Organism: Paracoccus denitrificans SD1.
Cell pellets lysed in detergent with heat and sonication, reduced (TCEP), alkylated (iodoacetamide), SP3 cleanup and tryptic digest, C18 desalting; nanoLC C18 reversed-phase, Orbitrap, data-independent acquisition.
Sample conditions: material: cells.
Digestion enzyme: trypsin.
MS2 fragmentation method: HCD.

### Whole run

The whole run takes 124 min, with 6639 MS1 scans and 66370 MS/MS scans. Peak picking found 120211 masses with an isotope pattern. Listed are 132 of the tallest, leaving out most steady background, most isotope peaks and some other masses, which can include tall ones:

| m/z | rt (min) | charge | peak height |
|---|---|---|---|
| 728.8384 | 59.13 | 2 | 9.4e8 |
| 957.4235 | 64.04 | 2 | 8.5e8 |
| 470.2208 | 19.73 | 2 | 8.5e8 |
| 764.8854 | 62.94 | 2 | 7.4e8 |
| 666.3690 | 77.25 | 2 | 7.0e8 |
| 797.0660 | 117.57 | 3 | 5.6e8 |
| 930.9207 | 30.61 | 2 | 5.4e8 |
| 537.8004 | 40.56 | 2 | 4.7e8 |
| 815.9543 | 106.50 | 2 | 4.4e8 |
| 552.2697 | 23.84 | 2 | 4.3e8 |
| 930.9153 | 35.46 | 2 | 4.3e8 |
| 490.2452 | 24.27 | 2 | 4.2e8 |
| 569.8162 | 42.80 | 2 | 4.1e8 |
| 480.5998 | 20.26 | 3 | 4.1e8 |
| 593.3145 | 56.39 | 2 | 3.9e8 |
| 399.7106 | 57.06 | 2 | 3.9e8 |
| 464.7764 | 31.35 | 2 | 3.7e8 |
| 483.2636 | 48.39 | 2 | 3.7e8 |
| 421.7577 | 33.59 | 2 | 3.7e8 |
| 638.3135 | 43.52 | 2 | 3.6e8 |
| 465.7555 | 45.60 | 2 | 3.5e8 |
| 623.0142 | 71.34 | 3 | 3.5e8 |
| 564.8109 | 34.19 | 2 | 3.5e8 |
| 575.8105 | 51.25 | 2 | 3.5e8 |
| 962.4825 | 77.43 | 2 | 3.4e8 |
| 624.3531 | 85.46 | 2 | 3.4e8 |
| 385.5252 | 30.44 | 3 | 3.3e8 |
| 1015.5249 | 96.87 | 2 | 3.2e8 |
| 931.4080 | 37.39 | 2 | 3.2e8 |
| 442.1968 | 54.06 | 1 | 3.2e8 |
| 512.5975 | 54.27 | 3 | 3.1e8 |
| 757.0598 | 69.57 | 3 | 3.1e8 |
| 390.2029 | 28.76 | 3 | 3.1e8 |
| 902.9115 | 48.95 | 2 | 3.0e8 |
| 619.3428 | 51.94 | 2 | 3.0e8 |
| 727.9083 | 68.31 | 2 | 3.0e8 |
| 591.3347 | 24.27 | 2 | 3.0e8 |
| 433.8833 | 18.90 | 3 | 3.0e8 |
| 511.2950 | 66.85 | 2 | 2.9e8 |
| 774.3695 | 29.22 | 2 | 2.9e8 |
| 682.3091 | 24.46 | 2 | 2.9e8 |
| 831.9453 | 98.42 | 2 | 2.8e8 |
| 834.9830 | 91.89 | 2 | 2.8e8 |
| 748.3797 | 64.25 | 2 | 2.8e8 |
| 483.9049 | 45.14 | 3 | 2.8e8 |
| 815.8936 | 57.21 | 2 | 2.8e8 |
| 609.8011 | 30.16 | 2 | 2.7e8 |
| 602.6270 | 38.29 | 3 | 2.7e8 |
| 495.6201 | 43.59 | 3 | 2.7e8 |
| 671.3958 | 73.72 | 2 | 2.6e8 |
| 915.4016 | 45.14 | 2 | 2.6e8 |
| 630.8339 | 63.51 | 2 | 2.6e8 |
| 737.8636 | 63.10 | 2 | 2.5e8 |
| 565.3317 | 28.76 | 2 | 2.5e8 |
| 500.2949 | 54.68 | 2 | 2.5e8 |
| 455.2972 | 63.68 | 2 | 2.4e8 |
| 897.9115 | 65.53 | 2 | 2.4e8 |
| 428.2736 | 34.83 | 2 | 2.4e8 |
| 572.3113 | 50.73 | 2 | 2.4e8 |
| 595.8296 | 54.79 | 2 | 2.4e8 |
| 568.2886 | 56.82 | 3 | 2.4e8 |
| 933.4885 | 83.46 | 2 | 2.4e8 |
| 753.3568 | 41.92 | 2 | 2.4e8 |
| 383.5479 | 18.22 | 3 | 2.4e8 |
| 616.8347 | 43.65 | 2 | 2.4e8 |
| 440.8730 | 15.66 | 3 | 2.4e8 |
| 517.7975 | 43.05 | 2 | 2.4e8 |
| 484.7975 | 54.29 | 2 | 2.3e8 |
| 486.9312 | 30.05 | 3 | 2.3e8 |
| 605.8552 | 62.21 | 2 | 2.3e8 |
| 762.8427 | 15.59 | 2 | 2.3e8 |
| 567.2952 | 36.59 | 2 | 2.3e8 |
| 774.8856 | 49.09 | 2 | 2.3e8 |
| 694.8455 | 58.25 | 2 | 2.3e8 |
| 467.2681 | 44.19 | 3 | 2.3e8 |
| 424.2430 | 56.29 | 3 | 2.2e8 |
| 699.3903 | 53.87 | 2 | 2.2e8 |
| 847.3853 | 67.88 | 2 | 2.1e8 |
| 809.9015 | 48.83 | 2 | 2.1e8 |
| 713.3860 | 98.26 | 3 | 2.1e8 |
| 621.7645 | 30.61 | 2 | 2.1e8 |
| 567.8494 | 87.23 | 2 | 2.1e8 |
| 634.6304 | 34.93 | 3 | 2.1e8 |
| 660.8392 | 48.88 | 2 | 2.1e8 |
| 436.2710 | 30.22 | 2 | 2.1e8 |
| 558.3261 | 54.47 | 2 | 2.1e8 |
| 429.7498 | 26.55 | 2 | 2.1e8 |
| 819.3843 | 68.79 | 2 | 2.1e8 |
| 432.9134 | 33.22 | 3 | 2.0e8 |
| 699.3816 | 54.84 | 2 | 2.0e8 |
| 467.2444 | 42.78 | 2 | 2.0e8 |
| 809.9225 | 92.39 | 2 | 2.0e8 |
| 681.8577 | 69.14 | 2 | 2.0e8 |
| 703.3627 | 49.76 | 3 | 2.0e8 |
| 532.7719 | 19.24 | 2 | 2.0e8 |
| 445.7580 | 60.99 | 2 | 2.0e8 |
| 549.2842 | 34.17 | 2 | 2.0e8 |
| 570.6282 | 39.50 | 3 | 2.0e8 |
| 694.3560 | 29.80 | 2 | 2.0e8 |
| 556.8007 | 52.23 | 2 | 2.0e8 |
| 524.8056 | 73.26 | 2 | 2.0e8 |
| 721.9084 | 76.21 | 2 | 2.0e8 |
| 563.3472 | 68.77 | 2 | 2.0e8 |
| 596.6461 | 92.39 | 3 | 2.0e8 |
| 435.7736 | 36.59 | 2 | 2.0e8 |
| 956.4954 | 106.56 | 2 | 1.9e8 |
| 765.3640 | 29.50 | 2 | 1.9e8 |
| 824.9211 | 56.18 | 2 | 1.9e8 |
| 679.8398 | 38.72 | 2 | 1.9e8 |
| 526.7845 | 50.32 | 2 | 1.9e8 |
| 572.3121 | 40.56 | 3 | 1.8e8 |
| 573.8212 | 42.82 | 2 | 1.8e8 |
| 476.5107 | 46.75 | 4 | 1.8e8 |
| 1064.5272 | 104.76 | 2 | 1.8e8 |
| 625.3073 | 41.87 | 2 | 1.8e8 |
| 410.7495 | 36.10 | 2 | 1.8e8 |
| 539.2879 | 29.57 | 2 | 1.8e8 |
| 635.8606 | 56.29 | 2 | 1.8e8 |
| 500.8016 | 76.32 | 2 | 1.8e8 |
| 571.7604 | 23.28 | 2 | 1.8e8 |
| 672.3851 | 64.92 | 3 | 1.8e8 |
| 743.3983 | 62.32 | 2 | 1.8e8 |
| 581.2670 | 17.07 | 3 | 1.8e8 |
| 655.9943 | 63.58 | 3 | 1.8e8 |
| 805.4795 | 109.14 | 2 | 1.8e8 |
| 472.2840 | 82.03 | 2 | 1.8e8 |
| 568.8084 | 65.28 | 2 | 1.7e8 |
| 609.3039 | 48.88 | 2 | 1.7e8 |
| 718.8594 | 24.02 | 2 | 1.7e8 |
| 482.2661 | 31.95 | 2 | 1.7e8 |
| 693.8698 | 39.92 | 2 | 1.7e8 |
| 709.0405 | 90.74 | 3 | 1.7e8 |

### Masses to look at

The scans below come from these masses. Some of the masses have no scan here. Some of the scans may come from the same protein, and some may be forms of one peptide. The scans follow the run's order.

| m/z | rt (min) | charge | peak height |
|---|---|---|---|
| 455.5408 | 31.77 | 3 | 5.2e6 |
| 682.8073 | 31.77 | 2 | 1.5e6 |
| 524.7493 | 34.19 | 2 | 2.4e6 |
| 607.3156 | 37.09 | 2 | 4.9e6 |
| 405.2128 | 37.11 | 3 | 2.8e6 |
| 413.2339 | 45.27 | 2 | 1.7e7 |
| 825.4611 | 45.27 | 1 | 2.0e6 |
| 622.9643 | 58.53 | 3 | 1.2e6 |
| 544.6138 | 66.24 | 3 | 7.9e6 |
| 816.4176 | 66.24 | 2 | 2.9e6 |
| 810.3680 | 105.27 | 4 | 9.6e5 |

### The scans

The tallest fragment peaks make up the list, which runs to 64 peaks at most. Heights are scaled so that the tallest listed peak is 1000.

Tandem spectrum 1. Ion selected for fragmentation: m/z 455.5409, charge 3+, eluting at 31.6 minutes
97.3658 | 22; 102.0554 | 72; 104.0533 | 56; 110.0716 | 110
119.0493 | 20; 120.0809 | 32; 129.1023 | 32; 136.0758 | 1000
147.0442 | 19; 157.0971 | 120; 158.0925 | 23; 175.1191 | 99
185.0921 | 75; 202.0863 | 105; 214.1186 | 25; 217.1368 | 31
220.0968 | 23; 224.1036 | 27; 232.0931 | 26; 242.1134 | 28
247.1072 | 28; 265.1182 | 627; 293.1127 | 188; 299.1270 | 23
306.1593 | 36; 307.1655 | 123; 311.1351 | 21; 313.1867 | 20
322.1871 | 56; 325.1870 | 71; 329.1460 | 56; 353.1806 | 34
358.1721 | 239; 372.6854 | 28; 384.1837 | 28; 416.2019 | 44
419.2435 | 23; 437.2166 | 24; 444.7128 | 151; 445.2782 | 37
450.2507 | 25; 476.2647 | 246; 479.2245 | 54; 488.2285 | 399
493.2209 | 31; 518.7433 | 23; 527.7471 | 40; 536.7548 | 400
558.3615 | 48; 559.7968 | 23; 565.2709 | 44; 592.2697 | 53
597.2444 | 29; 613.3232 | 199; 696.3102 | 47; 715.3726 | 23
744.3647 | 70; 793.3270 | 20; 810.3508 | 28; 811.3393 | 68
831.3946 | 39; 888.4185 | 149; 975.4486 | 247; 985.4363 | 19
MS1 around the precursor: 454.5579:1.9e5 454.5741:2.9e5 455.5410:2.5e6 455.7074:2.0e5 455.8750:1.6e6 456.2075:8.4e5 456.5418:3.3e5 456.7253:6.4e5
Peptide candidates:
- YEPSGSMHGLMR - very strong
From: Threonine--tRNA ligase (thrS, A1B0M2)
What each peak is: 102.0554 -> Imm-E, 104.0533 -> Imm-M, 110.0716 -> Imm-H, 136.0758 -> Imm-Y, 157.0971 -> internal-PS-CO, 158.0925 -> y1-NH3+, 175.1191 -> y1+, 185.0921 -> internal-PS, 224.1036 -> internal-PSG-H2O, 232.0931 -> internal-SGS, 242.1134 -> internal-PSG, 265.1182 -> a2+, 293.1127 -> b2+, 306.1593 -> y2+, 307.1655 -> y5++, 329.1460 -> internal-PSGS, 358.1721 -> y10+++, 372.6854 -> y6++, 416.2019 -> y7++, 419.2435 -> y3+, 444.7128 -> y8++, 476.2647 -> y4+, 479.2245 -> y9-H2O++, 488.2285 -> y9++, 527.7471 -> y10-H2O++, 536.7548 -> y10++, 592.2697 -> y11-H2O++, 597.2444 -> internal-PSGSMH, 613.3232 -> y5+, 744.3647 -> y6+, 831.3946 -> y7+, 888.4185 -> y8+, 975.4486 -> y9+

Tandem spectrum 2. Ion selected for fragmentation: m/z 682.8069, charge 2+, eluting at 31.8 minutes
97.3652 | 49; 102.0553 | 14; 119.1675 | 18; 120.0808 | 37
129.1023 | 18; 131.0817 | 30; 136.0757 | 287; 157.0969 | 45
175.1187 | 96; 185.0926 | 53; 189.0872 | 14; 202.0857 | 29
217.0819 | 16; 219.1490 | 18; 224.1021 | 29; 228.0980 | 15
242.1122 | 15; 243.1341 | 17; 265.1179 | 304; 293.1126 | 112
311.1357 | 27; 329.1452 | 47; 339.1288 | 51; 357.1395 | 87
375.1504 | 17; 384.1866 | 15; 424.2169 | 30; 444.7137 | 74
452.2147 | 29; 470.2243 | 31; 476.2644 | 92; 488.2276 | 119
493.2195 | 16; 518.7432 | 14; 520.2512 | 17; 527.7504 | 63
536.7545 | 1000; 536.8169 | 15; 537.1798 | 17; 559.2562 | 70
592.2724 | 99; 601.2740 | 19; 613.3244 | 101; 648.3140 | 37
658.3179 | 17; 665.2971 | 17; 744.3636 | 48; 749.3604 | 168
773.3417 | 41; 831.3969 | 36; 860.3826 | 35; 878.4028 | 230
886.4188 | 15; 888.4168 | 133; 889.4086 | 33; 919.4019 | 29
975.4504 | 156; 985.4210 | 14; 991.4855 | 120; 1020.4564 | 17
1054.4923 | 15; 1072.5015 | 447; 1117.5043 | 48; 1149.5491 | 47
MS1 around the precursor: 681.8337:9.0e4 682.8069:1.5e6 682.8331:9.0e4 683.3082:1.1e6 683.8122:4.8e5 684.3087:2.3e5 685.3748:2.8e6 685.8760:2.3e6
The same neutral mass as scan 1, in a different charge state and at about the same time. Recurring here: scan 1's y5+, y6+, y7+, y8+, y8++, y9+, y9++ and y10++.
Peptide candidates:
- YEPSGSMHGLMR - very strong
From: Threonine--tRNA ligase (thrS, A1B0M2)
What each peak is: 102.0553 -> Imm-E, 136.0757 -> Imm-Y, 157.0969 -> internal-PS-CO, 175.1187 -> y1+, 185.0926 -> internal-PS, 224.1021 -> internal-PSG-H2O, 242.1122 -> internal-PSG, 265.1179 -> a2+, 293.1126 -> b2+, 329.1452 -> internal-PSGS, 444.7137 -> y8++, 476.2644 -> y4+, 488.2276 -> y9++, 527.7504 -> y10-H2O++, 536.7545 -> y10++, 592.2724 -> y11-H2O++, 601.2740 -> y11++, 613.3244 -> y5+, 744.3636 -> y6+, 831.3969 -> y7+, 888.4168 -> y8+, 975.4504 -> y9+, 1054.4923 -> y10-H2O+, 1072.5015 -> y10+

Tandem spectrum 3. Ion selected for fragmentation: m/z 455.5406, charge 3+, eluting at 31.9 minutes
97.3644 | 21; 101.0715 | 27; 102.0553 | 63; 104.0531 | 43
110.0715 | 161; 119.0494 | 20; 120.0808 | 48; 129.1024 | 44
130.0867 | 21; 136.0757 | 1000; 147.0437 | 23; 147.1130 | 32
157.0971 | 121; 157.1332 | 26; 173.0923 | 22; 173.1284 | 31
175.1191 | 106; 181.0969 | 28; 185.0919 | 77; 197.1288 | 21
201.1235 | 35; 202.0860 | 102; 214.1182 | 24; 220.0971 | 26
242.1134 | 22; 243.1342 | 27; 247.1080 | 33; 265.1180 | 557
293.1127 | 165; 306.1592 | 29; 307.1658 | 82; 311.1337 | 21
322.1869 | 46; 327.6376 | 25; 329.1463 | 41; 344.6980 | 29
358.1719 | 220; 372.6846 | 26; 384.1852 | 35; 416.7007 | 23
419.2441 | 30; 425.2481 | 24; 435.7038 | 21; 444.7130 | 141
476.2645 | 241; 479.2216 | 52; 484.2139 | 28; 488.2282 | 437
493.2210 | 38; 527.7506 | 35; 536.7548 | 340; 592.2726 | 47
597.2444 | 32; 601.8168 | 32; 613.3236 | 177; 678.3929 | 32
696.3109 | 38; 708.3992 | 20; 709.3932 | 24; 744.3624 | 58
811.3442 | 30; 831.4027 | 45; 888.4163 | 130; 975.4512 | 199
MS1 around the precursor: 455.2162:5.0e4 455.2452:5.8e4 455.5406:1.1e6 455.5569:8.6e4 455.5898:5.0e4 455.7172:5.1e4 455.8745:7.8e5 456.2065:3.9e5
Same neutral mass as scan 2, at another charge and at about the same time. Shared peaks include that scan's y5+, y6+, y7+, y8+, y8++, y9+, y9++ and y10++.
Peptide candidates:
- YEPSGSMHGLMR - very strong
From: Threonine--tRNA ligase (thrS, A1B0M2)
What each peak is: 102.0553 -> Imm-E, 104.0531 -> Imm-M, 110.0715 -> Imm-H, 136.0757 -> Imm-Y, 157.0971 -> internal-PS-CO, 175.1191 -> y1+, 185.0919 -> internal-PS, 242.1134 -> internal-PSG, 265.1180 -> a2+, 293.1127 -> b2+, 306.1592 -> y2+, 307.1658 -> y5++, 329.1463 -> internal-PSGS, 358.1719 -> y10+++, 372.6846 -> y6++, 419.2441 -> y3+, 435.7038 -> y8-H2O++, 444.7130 -> y8++, 476.2645 -> y4+, 479.2216 -> y9-H2O++, 488.2282 -> y9++, 527.7506 -> y10-H2O++, 536.7548 -> y10++, 592.2726 -> y11-H2O++, 597.2444 -> internal-PSGSMH, 613.3236 -> y5+, 744.3624 -> y6+, 831.4027 -> y7+, 888.4163 -> y8+, 975.4512 -> y9+

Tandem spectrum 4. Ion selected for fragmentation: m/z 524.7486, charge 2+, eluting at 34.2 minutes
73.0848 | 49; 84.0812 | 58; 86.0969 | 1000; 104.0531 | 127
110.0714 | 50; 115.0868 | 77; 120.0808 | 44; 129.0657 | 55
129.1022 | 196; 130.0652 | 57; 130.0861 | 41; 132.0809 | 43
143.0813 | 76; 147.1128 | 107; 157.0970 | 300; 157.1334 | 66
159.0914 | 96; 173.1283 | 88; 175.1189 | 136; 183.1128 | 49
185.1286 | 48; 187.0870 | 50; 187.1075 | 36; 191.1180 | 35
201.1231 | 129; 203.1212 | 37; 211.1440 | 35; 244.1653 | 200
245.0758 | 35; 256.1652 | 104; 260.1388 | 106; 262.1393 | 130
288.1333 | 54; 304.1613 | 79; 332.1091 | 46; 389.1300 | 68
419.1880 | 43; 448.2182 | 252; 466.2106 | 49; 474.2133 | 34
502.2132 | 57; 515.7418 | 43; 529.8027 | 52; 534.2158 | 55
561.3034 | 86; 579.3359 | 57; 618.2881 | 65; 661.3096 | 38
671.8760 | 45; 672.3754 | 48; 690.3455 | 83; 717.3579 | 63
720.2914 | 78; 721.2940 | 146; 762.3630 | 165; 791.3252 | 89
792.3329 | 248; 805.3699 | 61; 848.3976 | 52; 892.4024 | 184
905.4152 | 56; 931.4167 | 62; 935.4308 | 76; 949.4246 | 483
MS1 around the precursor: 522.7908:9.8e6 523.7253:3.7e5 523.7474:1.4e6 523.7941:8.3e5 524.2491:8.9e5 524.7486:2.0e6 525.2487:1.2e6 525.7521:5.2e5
Peptide candidates:
- VGSDEIWDK - very strong
From: Threonine--tRNA ligase (thrS, A1B0M2)
What each peak is: 84.0812 -> Imm-K-NH3, 86.0969 -> Imm-L/I, 129.1022 -> a2+, 130.0861 -> y1-NH3+, 147.1128 -> y1+, 157.0970 -> b2+, 159.0914 -> Imm-W, 245.0758 -> internal-DE, 262.1393 -> y2+, 332.1091 -> internal-SDE, 389.1300 -> internal-GSDE, 448.2182 -> y3+, 466.2106 -> y8-H2O++, 515.7418 -> p-H2O++, 561.3034 -> y4+, 690.3455 -> y5+, 805.3699 -> y6+, 892.4024 -> y7+, 931.4167 -> y8-H2O+, 949.4246 -> y8+
Further peaks fit a co-eluting peptide: ISMVMQDPK, 2+, precursor 524.76. Ions: 201.1231 -> b2+, 244.1653 -> y2+, 618.2881 -> y5+, 717.3579 -> y6+, 848.3976 -> y7+, 935.4308 -> y8+

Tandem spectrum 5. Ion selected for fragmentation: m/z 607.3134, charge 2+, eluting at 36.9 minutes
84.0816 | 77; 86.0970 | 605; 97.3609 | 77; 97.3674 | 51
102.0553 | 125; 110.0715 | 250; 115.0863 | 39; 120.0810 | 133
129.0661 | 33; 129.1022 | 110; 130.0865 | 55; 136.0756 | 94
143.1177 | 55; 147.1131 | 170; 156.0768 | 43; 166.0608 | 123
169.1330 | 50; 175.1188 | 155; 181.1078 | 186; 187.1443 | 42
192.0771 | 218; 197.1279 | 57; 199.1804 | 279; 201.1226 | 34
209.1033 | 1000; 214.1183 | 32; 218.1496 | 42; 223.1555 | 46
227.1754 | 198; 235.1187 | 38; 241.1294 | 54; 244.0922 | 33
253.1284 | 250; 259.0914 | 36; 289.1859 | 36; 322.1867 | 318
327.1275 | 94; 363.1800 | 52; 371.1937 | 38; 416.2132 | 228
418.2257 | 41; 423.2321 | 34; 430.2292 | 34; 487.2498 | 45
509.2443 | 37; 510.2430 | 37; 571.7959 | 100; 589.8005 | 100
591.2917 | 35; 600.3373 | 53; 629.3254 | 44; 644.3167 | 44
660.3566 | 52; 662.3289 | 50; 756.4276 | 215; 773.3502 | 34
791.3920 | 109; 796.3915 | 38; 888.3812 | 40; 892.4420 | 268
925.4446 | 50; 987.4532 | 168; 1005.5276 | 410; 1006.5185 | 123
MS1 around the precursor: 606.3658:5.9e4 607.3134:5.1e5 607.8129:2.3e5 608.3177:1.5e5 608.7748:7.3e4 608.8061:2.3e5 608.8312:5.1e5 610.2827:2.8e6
Peptide candidates:
- AHLTMLEEAAK - very strong
From: Threonine--tRNA ligase (thrS, A1B0M2)
What each peak is: 84.0816 -> Imm-K-NH3, 86.0970 -> Imm-L/I, 102.0553 -> Imm-E, 110.0715 -> Imm-H, 129.1022 -> y1-H2O+, 130.0865 -> y1-NH3+, 147.1131 -> y1+, 181.1078 -> a2+, 201.1226 -> y2-NH3+, 209.1033 -> b2+, 218.1496 -> y2+, 259.0914 -> internal-EE, 289.1859 -> y3+, 322.1867 -> b3+, 418.2257 -> y4+, 423.2321 -> b4+, 571.7959 -> y10++, 660.3566 -> y6+, 791.3920 -> y7+, 796.3915 -> b7+, 892.4420 -> y8+, 925.4446 -> b8+, 1005.5276 -> y9+

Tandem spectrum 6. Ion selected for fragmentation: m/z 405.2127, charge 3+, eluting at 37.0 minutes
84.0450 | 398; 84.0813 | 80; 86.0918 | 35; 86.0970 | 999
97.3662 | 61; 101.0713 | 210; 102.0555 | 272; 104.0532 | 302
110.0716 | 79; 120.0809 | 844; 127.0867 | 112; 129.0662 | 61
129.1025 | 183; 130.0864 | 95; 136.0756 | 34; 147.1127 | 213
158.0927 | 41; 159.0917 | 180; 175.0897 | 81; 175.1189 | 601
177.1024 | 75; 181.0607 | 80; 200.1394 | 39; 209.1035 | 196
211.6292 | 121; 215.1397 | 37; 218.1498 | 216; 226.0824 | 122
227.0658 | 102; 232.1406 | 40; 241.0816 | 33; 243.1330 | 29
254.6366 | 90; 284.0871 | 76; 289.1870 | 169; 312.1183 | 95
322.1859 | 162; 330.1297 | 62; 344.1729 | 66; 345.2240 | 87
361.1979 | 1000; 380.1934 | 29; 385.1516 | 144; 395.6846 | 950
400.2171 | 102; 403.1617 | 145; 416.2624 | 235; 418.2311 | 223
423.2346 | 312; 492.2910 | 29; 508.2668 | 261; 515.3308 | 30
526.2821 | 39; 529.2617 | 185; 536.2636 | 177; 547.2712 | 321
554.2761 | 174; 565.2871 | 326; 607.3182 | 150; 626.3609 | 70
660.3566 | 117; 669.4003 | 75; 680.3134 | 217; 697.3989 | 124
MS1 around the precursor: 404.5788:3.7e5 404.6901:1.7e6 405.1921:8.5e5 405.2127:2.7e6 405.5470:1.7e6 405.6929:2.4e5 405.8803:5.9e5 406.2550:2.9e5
The same neutral mass as scan 5, at another charge and at about the same time. The peaks in common include scan 5's b2+, b3+, b4+, y1+, y2+, y3+, y4+ and y6+.
Peptide candidates:
- AHLTMLEEAAK - very strong
From: Threonine--tRNA ligase (thrS, A1B0M2)
What each peak is: 84.0450 -> Imm-E-H2O, 84.0813 -> Imm-K-NH3, 86.0970 -> Imm-L/I, 102.0555 -> Imm-E, 104.0532 -> Imm-M, 110.0716 -> Imm-H, 129.1025 -> y1-H2O+, 130.0864 -> y1-NH3+, 147.1127 -> y1+, 200.1394 -> y2-H2O+, 209.1035 -> b2+, 218.1498 -> y2+, 289.1870 -> y3+, 312.1183 -> internal-EEA-H2O, 322.1859 -> b3+, 330.1297 -> internal-EEA, 400.2171 -> y4-H2O+, 418.2311 -> y4+, 423.2346 -> b4+, 526.2821 -> a5+, 529.2617 -> y5-H2O+, 536.2636 -> b5-H2O+, 547.2712 -> y5+, 554.2761 -> b5+, 607.3182 -> p++, 660.3566 -> y6+

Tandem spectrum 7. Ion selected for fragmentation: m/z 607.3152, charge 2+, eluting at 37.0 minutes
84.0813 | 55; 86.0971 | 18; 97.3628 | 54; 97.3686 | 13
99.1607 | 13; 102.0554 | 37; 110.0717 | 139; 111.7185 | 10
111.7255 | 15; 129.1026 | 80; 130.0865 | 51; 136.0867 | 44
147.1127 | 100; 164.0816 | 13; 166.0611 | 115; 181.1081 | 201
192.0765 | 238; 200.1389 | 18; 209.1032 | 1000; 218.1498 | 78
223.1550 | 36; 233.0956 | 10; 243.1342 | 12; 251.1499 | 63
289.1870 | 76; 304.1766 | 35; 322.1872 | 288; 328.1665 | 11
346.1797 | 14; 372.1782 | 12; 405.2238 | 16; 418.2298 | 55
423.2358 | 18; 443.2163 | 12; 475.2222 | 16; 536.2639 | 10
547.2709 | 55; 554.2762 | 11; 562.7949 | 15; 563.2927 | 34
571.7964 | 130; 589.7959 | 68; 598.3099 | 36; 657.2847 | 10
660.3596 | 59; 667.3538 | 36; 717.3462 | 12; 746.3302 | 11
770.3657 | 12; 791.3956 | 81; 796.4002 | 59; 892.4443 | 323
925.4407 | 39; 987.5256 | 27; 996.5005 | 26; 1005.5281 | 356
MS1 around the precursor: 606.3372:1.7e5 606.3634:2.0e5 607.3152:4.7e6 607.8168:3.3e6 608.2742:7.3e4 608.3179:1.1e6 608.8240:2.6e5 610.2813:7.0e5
Same neutral mass as scan 6, in a different charge state and at about the same time. Recurring here: that scan's b4+, b5+, y1+, y2+, y3+, y4+, y5+ and y6+.
Peptide candidates:
- AHLTMLEEAAK - very strong
From: Threonine--tRNA ligase (thrS, A1B0M2)
What each peak is: 84.0813 -> Imm-K-NH3, 86.0971 -> Imm-L/I, 102.0554 -> Imm-E, 110.0717 -> Imm-H, 129.1026 -> y1-H2O+, 130.0865 -> y1-NH3+, 147.1127 -> y1+, 181.1081 -> a2+, 200.1389 -> y2-H2O+, 209.1032 -> b2+, 218.1498 -> y2+, 223.1550 -> internal-HL-CO, 233.0956 -> internal-TM, 243.1342 -> internal-LE, 251.1499 -> internal-HL, 289.1870 -> y3+, 304.1766 -> b3-H2O+, 322.1872 -> b3+, 328.1665 -> internal-LTM-H2O, 346.1797 -> internal-LTM, 372.1782 -> internal-LEE, 405.2238 -> b4-H2O+, 418.2298 -> y4+, 423.2358 -> b4+, 443.2163 -> internal-LEEA, 475.2222 -> internal-TMLE, 536.2639 -> b5-H2O+, 547.2709 -> y5+, 554.2762 -> b5+, 562.7949 -> y10-H2O++, 571.7964 -> y10++, 598.3099 -> p-H2O++, 660.3596 -> y6+, 667.3538 -> b6+, 791.3956 -> y7+, 796.4002 -> b7+, 892.4443 -> y8+, 925.4407 -> b8+, 987.5256 -> y9-H2O+, 1005.5281 -> y9+

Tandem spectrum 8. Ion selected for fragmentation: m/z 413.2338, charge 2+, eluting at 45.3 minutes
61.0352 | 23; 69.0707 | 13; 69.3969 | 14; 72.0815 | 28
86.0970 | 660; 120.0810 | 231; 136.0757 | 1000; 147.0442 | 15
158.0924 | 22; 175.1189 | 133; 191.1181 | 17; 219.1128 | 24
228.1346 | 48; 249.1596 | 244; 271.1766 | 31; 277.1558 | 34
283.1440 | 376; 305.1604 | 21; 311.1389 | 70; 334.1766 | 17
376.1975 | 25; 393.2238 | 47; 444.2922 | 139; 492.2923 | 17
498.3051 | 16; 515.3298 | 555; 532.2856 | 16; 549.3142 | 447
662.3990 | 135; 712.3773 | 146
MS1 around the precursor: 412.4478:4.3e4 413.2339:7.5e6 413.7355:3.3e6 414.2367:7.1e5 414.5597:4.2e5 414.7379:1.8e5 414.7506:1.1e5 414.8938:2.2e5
Peptide candidates:
- IYGVAFR - very strong
From: Threonine--tRNA ligase (thrS, A1B0M2)
What each peak is: 72.0815 -> Imm-V, 86.0970 -> Imm-L/I, 120.0810 -> Imm-F, 136.0757 -> Imm-Y, 158.0924 -> y1-NH3+, 175.1189 -> y1+, 191.1181 -> internal-AF-CO, 219.1128 -> internal-AF, 228.1346 -> internal-GVA, 249.1596 -> a2+, 277.1558 -> b2+, 305.1604 -> y2-NH3+, 334.1766 -> b3+, 376.1975 -> y3-NH3+, 393.2238 -> y3+, 492.2923 -> y4+, 532.2856 -> y5-NH3+, 549.3142 -> y5+, 712.3773 -> y6+

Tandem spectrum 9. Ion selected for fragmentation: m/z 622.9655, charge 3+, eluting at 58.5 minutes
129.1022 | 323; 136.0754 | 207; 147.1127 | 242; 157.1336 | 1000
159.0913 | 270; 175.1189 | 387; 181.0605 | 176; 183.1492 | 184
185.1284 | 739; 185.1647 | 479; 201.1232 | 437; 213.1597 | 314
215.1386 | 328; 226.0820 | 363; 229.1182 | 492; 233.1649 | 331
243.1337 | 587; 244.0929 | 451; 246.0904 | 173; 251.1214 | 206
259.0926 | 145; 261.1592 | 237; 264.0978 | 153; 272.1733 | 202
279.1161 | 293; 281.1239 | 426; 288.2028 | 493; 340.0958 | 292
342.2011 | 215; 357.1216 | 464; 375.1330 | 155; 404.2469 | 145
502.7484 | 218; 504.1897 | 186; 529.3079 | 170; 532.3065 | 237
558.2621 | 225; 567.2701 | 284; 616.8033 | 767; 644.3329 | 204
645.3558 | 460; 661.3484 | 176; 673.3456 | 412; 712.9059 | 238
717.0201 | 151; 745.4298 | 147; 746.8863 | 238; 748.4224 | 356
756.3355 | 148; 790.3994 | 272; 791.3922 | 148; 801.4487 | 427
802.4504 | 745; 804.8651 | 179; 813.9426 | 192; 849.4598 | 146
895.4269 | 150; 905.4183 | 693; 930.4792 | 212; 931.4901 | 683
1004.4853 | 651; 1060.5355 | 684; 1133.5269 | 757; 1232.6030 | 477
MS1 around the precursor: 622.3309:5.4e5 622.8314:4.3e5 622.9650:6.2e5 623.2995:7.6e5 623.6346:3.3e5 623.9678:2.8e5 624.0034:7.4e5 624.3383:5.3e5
Peptide candidates:
- ENMFIVEVDEEGAKEK - very strong
From: Threonine--tRNA ligase (thrS, A1B0M2)
What each peak is: 129.1022 -> y1-H2O+, 147.1127 -> y1+, 226.0820 -> b2-H2O+, 244.0929 -> b2+, 342.2011 -> internal-IVE, 357.1216 -> b3-H2O+, 375.1330 -> b3+, 404.2469 -> y3+, 502.7484 -> y9++, 504.1897 -> b4-H2O+, 532.3065 -> y5+, 558.2621 -> y10-H2O++, 567.2701 -> y10++, 616.8033 -> y11++, 644.3329 -> y6-NH3+, 661.3484 -> y6+, 673.3456 -> y12++, 746.8863 -> y13++, 790.3994 -> y7+, 905.4183 -> y8+, 1004.4853 -> y9+, 1133.5269 -> y10+, 1232.6030 -> y11+

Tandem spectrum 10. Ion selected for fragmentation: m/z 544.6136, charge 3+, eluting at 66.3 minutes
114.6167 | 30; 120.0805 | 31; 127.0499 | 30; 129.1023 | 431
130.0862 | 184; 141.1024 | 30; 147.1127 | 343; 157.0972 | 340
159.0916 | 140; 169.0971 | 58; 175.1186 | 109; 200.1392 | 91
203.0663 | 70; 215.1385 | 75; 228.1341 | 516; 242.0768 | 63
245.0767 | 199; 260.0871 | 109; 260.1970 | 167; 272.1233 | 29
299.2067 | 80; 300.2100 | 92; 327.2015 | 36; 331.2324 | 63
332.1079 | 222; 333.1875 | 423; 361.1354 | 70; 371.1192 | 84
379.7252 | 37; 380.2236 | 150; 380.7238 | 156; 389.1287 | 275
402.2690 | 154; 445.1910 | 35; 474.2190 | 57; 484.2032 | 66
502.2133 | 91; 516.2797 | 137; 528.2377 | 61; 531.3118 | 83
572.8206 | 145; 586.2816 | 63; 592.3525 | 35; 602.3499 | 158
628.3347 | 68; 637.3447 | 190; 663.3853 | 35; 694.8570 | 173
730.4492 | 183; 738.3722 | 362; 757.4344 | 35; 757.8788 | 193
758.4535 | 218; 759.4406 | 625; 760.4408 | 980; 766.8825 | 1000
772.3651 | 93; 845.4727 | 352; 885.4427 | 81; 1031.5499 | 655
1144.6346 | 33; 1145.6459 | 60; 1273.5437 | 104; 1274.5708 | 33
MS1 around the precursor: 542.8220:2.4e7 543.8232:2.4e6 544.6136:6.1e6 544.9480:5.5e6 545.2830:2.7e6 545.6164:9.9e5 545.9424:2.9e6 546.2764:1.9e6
Against scan 4, the neutral mass is about 583.34 Da heavier. Recurring here: scan 4's b2+ and y1+. Shifted by that mass: that scan's y2+ to 845.4727 (y8+ here), y3+ to 1031.5499 (y9+ here), y4+ to 1144.6346 (y10+ here).
Peptide candidates:
- VGSDEIWDKAEAALK - very strong
From: Threonine--tRNA ligase (thrS, A1B0M2)
What each peak is: 129.1023 -> a2+, 130.0862 -> y1-NH3+, 147.1127 -> y1+, 157.0972 -> b2+, 159.0916 -> Imm-W, 200.1392 -> internal-KA, 203.0663 -> internal-SD, 242.0768 -> internal-GSD-H2O, 245.0767 -> internal-DE, 260.0871 -> internal-GSD, 260.1970 -> y2+, 272.1233 -> internal-AEA, 331.2324 -> y3+, 332.1079 -> internal-SDE, 389.1287 -> internal-GSDE, 402.2690 -> y4+, 445.1910 -> internal-SDEI, 516.2797 -> y9++, 531.3118 -> y5+, 572.8206 -> y10++, 602.3499 -> y6+, 628.3347 -> y11-H2O++, 637.3447 -> y11++, 694.8570 -> y12++, 730.4492 -> y7+, 738.3722 -> y13++, 757.8788 -> y14-H2O++, 766.8825 -> y14++, 845.4727 -> y8+, 1031.5499 -> y9+, 1144.6346 -> y10+

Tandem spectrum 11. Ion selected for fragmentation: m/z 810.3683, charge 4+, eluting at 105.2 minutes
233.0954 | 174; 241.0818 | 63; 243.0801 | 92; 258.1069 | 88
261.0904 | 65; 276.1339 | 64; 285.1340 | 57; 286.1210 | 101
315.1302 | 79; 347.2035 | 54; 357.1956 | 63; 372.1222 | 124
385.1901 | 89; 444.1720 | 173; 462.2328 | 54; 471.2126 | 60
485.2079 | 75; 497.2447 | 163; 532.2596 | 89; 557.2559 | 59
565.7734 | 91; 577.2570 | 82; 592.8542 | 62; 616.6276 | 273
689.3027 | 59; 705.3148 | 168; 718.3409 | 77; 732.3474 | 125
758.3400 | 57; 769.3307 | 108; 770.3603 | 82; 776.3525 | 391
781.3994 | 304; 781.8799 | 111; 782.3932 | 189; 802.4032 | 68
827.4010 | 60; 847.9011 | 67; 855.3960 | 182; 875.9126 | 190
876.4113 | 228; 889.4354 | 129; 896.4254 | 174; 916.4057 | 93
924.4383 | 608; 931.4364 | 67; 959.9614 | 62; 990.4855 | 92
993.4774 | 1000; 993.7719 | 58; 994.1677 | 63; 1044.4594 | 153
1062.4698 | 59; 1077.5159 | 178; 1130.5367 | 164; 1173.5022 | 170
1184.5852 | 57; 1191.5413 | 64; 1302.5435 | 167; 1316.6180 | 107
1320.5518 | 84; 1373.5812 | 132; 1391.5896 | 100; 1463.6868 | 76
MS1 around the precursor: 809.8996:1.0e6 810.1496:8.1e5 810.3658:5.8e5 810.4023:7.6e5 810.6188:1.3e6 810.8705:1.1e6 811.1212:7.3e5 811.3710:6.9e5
Peptide candidates:
- EMELFHFQEEAPGMVFWHPN(deam)GWSIYR - strong
From: Threonine--tRNA ligase (thrS, A1B0M2)
What each peak is: 233.0954 -> a2+, 243.0801 -> b2-H2O+, 258.1069 -> internal-QE, 261.0904 -> b2+, 276.1339 -> internal-FQ, 285.1340 -> internal-FH, 286.1210 -> internal-PGM, 372.1222 -> b3-H2O+, 385.1901 -> internal-PGMV, 471.2126 -> internal-FWH, 485.2079 -> b4-H2O+, 497.2447 -> y8++, 532.2596 -> internal-PGMVF, 557.2559 -> y9-NH3++, 565.7734 -> y9++, 616.6276 -> y15+++, 718.3409 -> internal-PGMVFW, 732.3474 -> y11++, 769.3307 -> b6-H2O+, 781.3994 -> y6+, 781.8799 -> y12++, 875.9126 -> y14++, 876.4113 -> y14++ 13C, 896.4254 -> y7+, 916.4057 -> b7-H2O+, 924.4383 -> y15++, 959.9614 -> y16++, 993.4774 -> y8+, 1044.4594 -> b8-H2O+, 1062.4698 -> b8+, 1130.5367 -> y9+, 1173.5022 -> b9-H2O+, 1302.5435 -> b10-H2O+, 1316.6180 -> y10+, 1320.5518 -> b10+, 1373.5812 -> b11-H2O+, 1391.5896 -> b11+, 1463.6868 -> y11+

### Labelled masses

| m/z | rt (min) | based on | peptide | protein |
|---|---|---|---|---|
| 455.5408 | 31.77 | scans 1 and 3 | YEPSGSMHGLMR | thrS |
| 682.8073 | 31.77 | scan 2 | YEPSGSMHGLMR | thrS |
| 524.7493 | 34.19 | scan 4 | VGSDEIWDK | thrS |
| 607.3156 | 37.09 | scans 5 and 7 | AHLTMLEEAAK | thrS |
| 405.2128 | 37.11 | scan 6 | AHLTMLEEAAK | thrS |
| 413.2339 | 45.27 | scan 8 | IYGVAFR | thrS |
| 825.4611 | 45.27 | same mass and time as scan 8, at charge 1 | IYGVAFR | thrS |
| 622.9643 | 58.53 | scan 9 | ENMFIVEVDEEGAKEK | thrS |
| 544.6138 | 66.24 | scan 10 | VGSDEIWDKAEAALK | thrS |
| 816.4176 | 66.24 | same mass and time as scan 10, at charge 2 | VGSDEIWDKAEAALK | thrS |
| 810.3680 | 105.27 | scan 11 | EMELFHFQEEAPGMVFWHPN(deam)GWSIYR | thrS |

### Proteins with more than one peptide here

- Scans 1, 2, 3, 4, 5, 6, 7, 8, 9, 10 and 11: 7 peptides of Threonine--tRNA ligase (thrS, A1B0M2). These scans cover residues 222-228, 235-245, 254-279, 319-334, 374-385 and 438-452 of its 648 residues.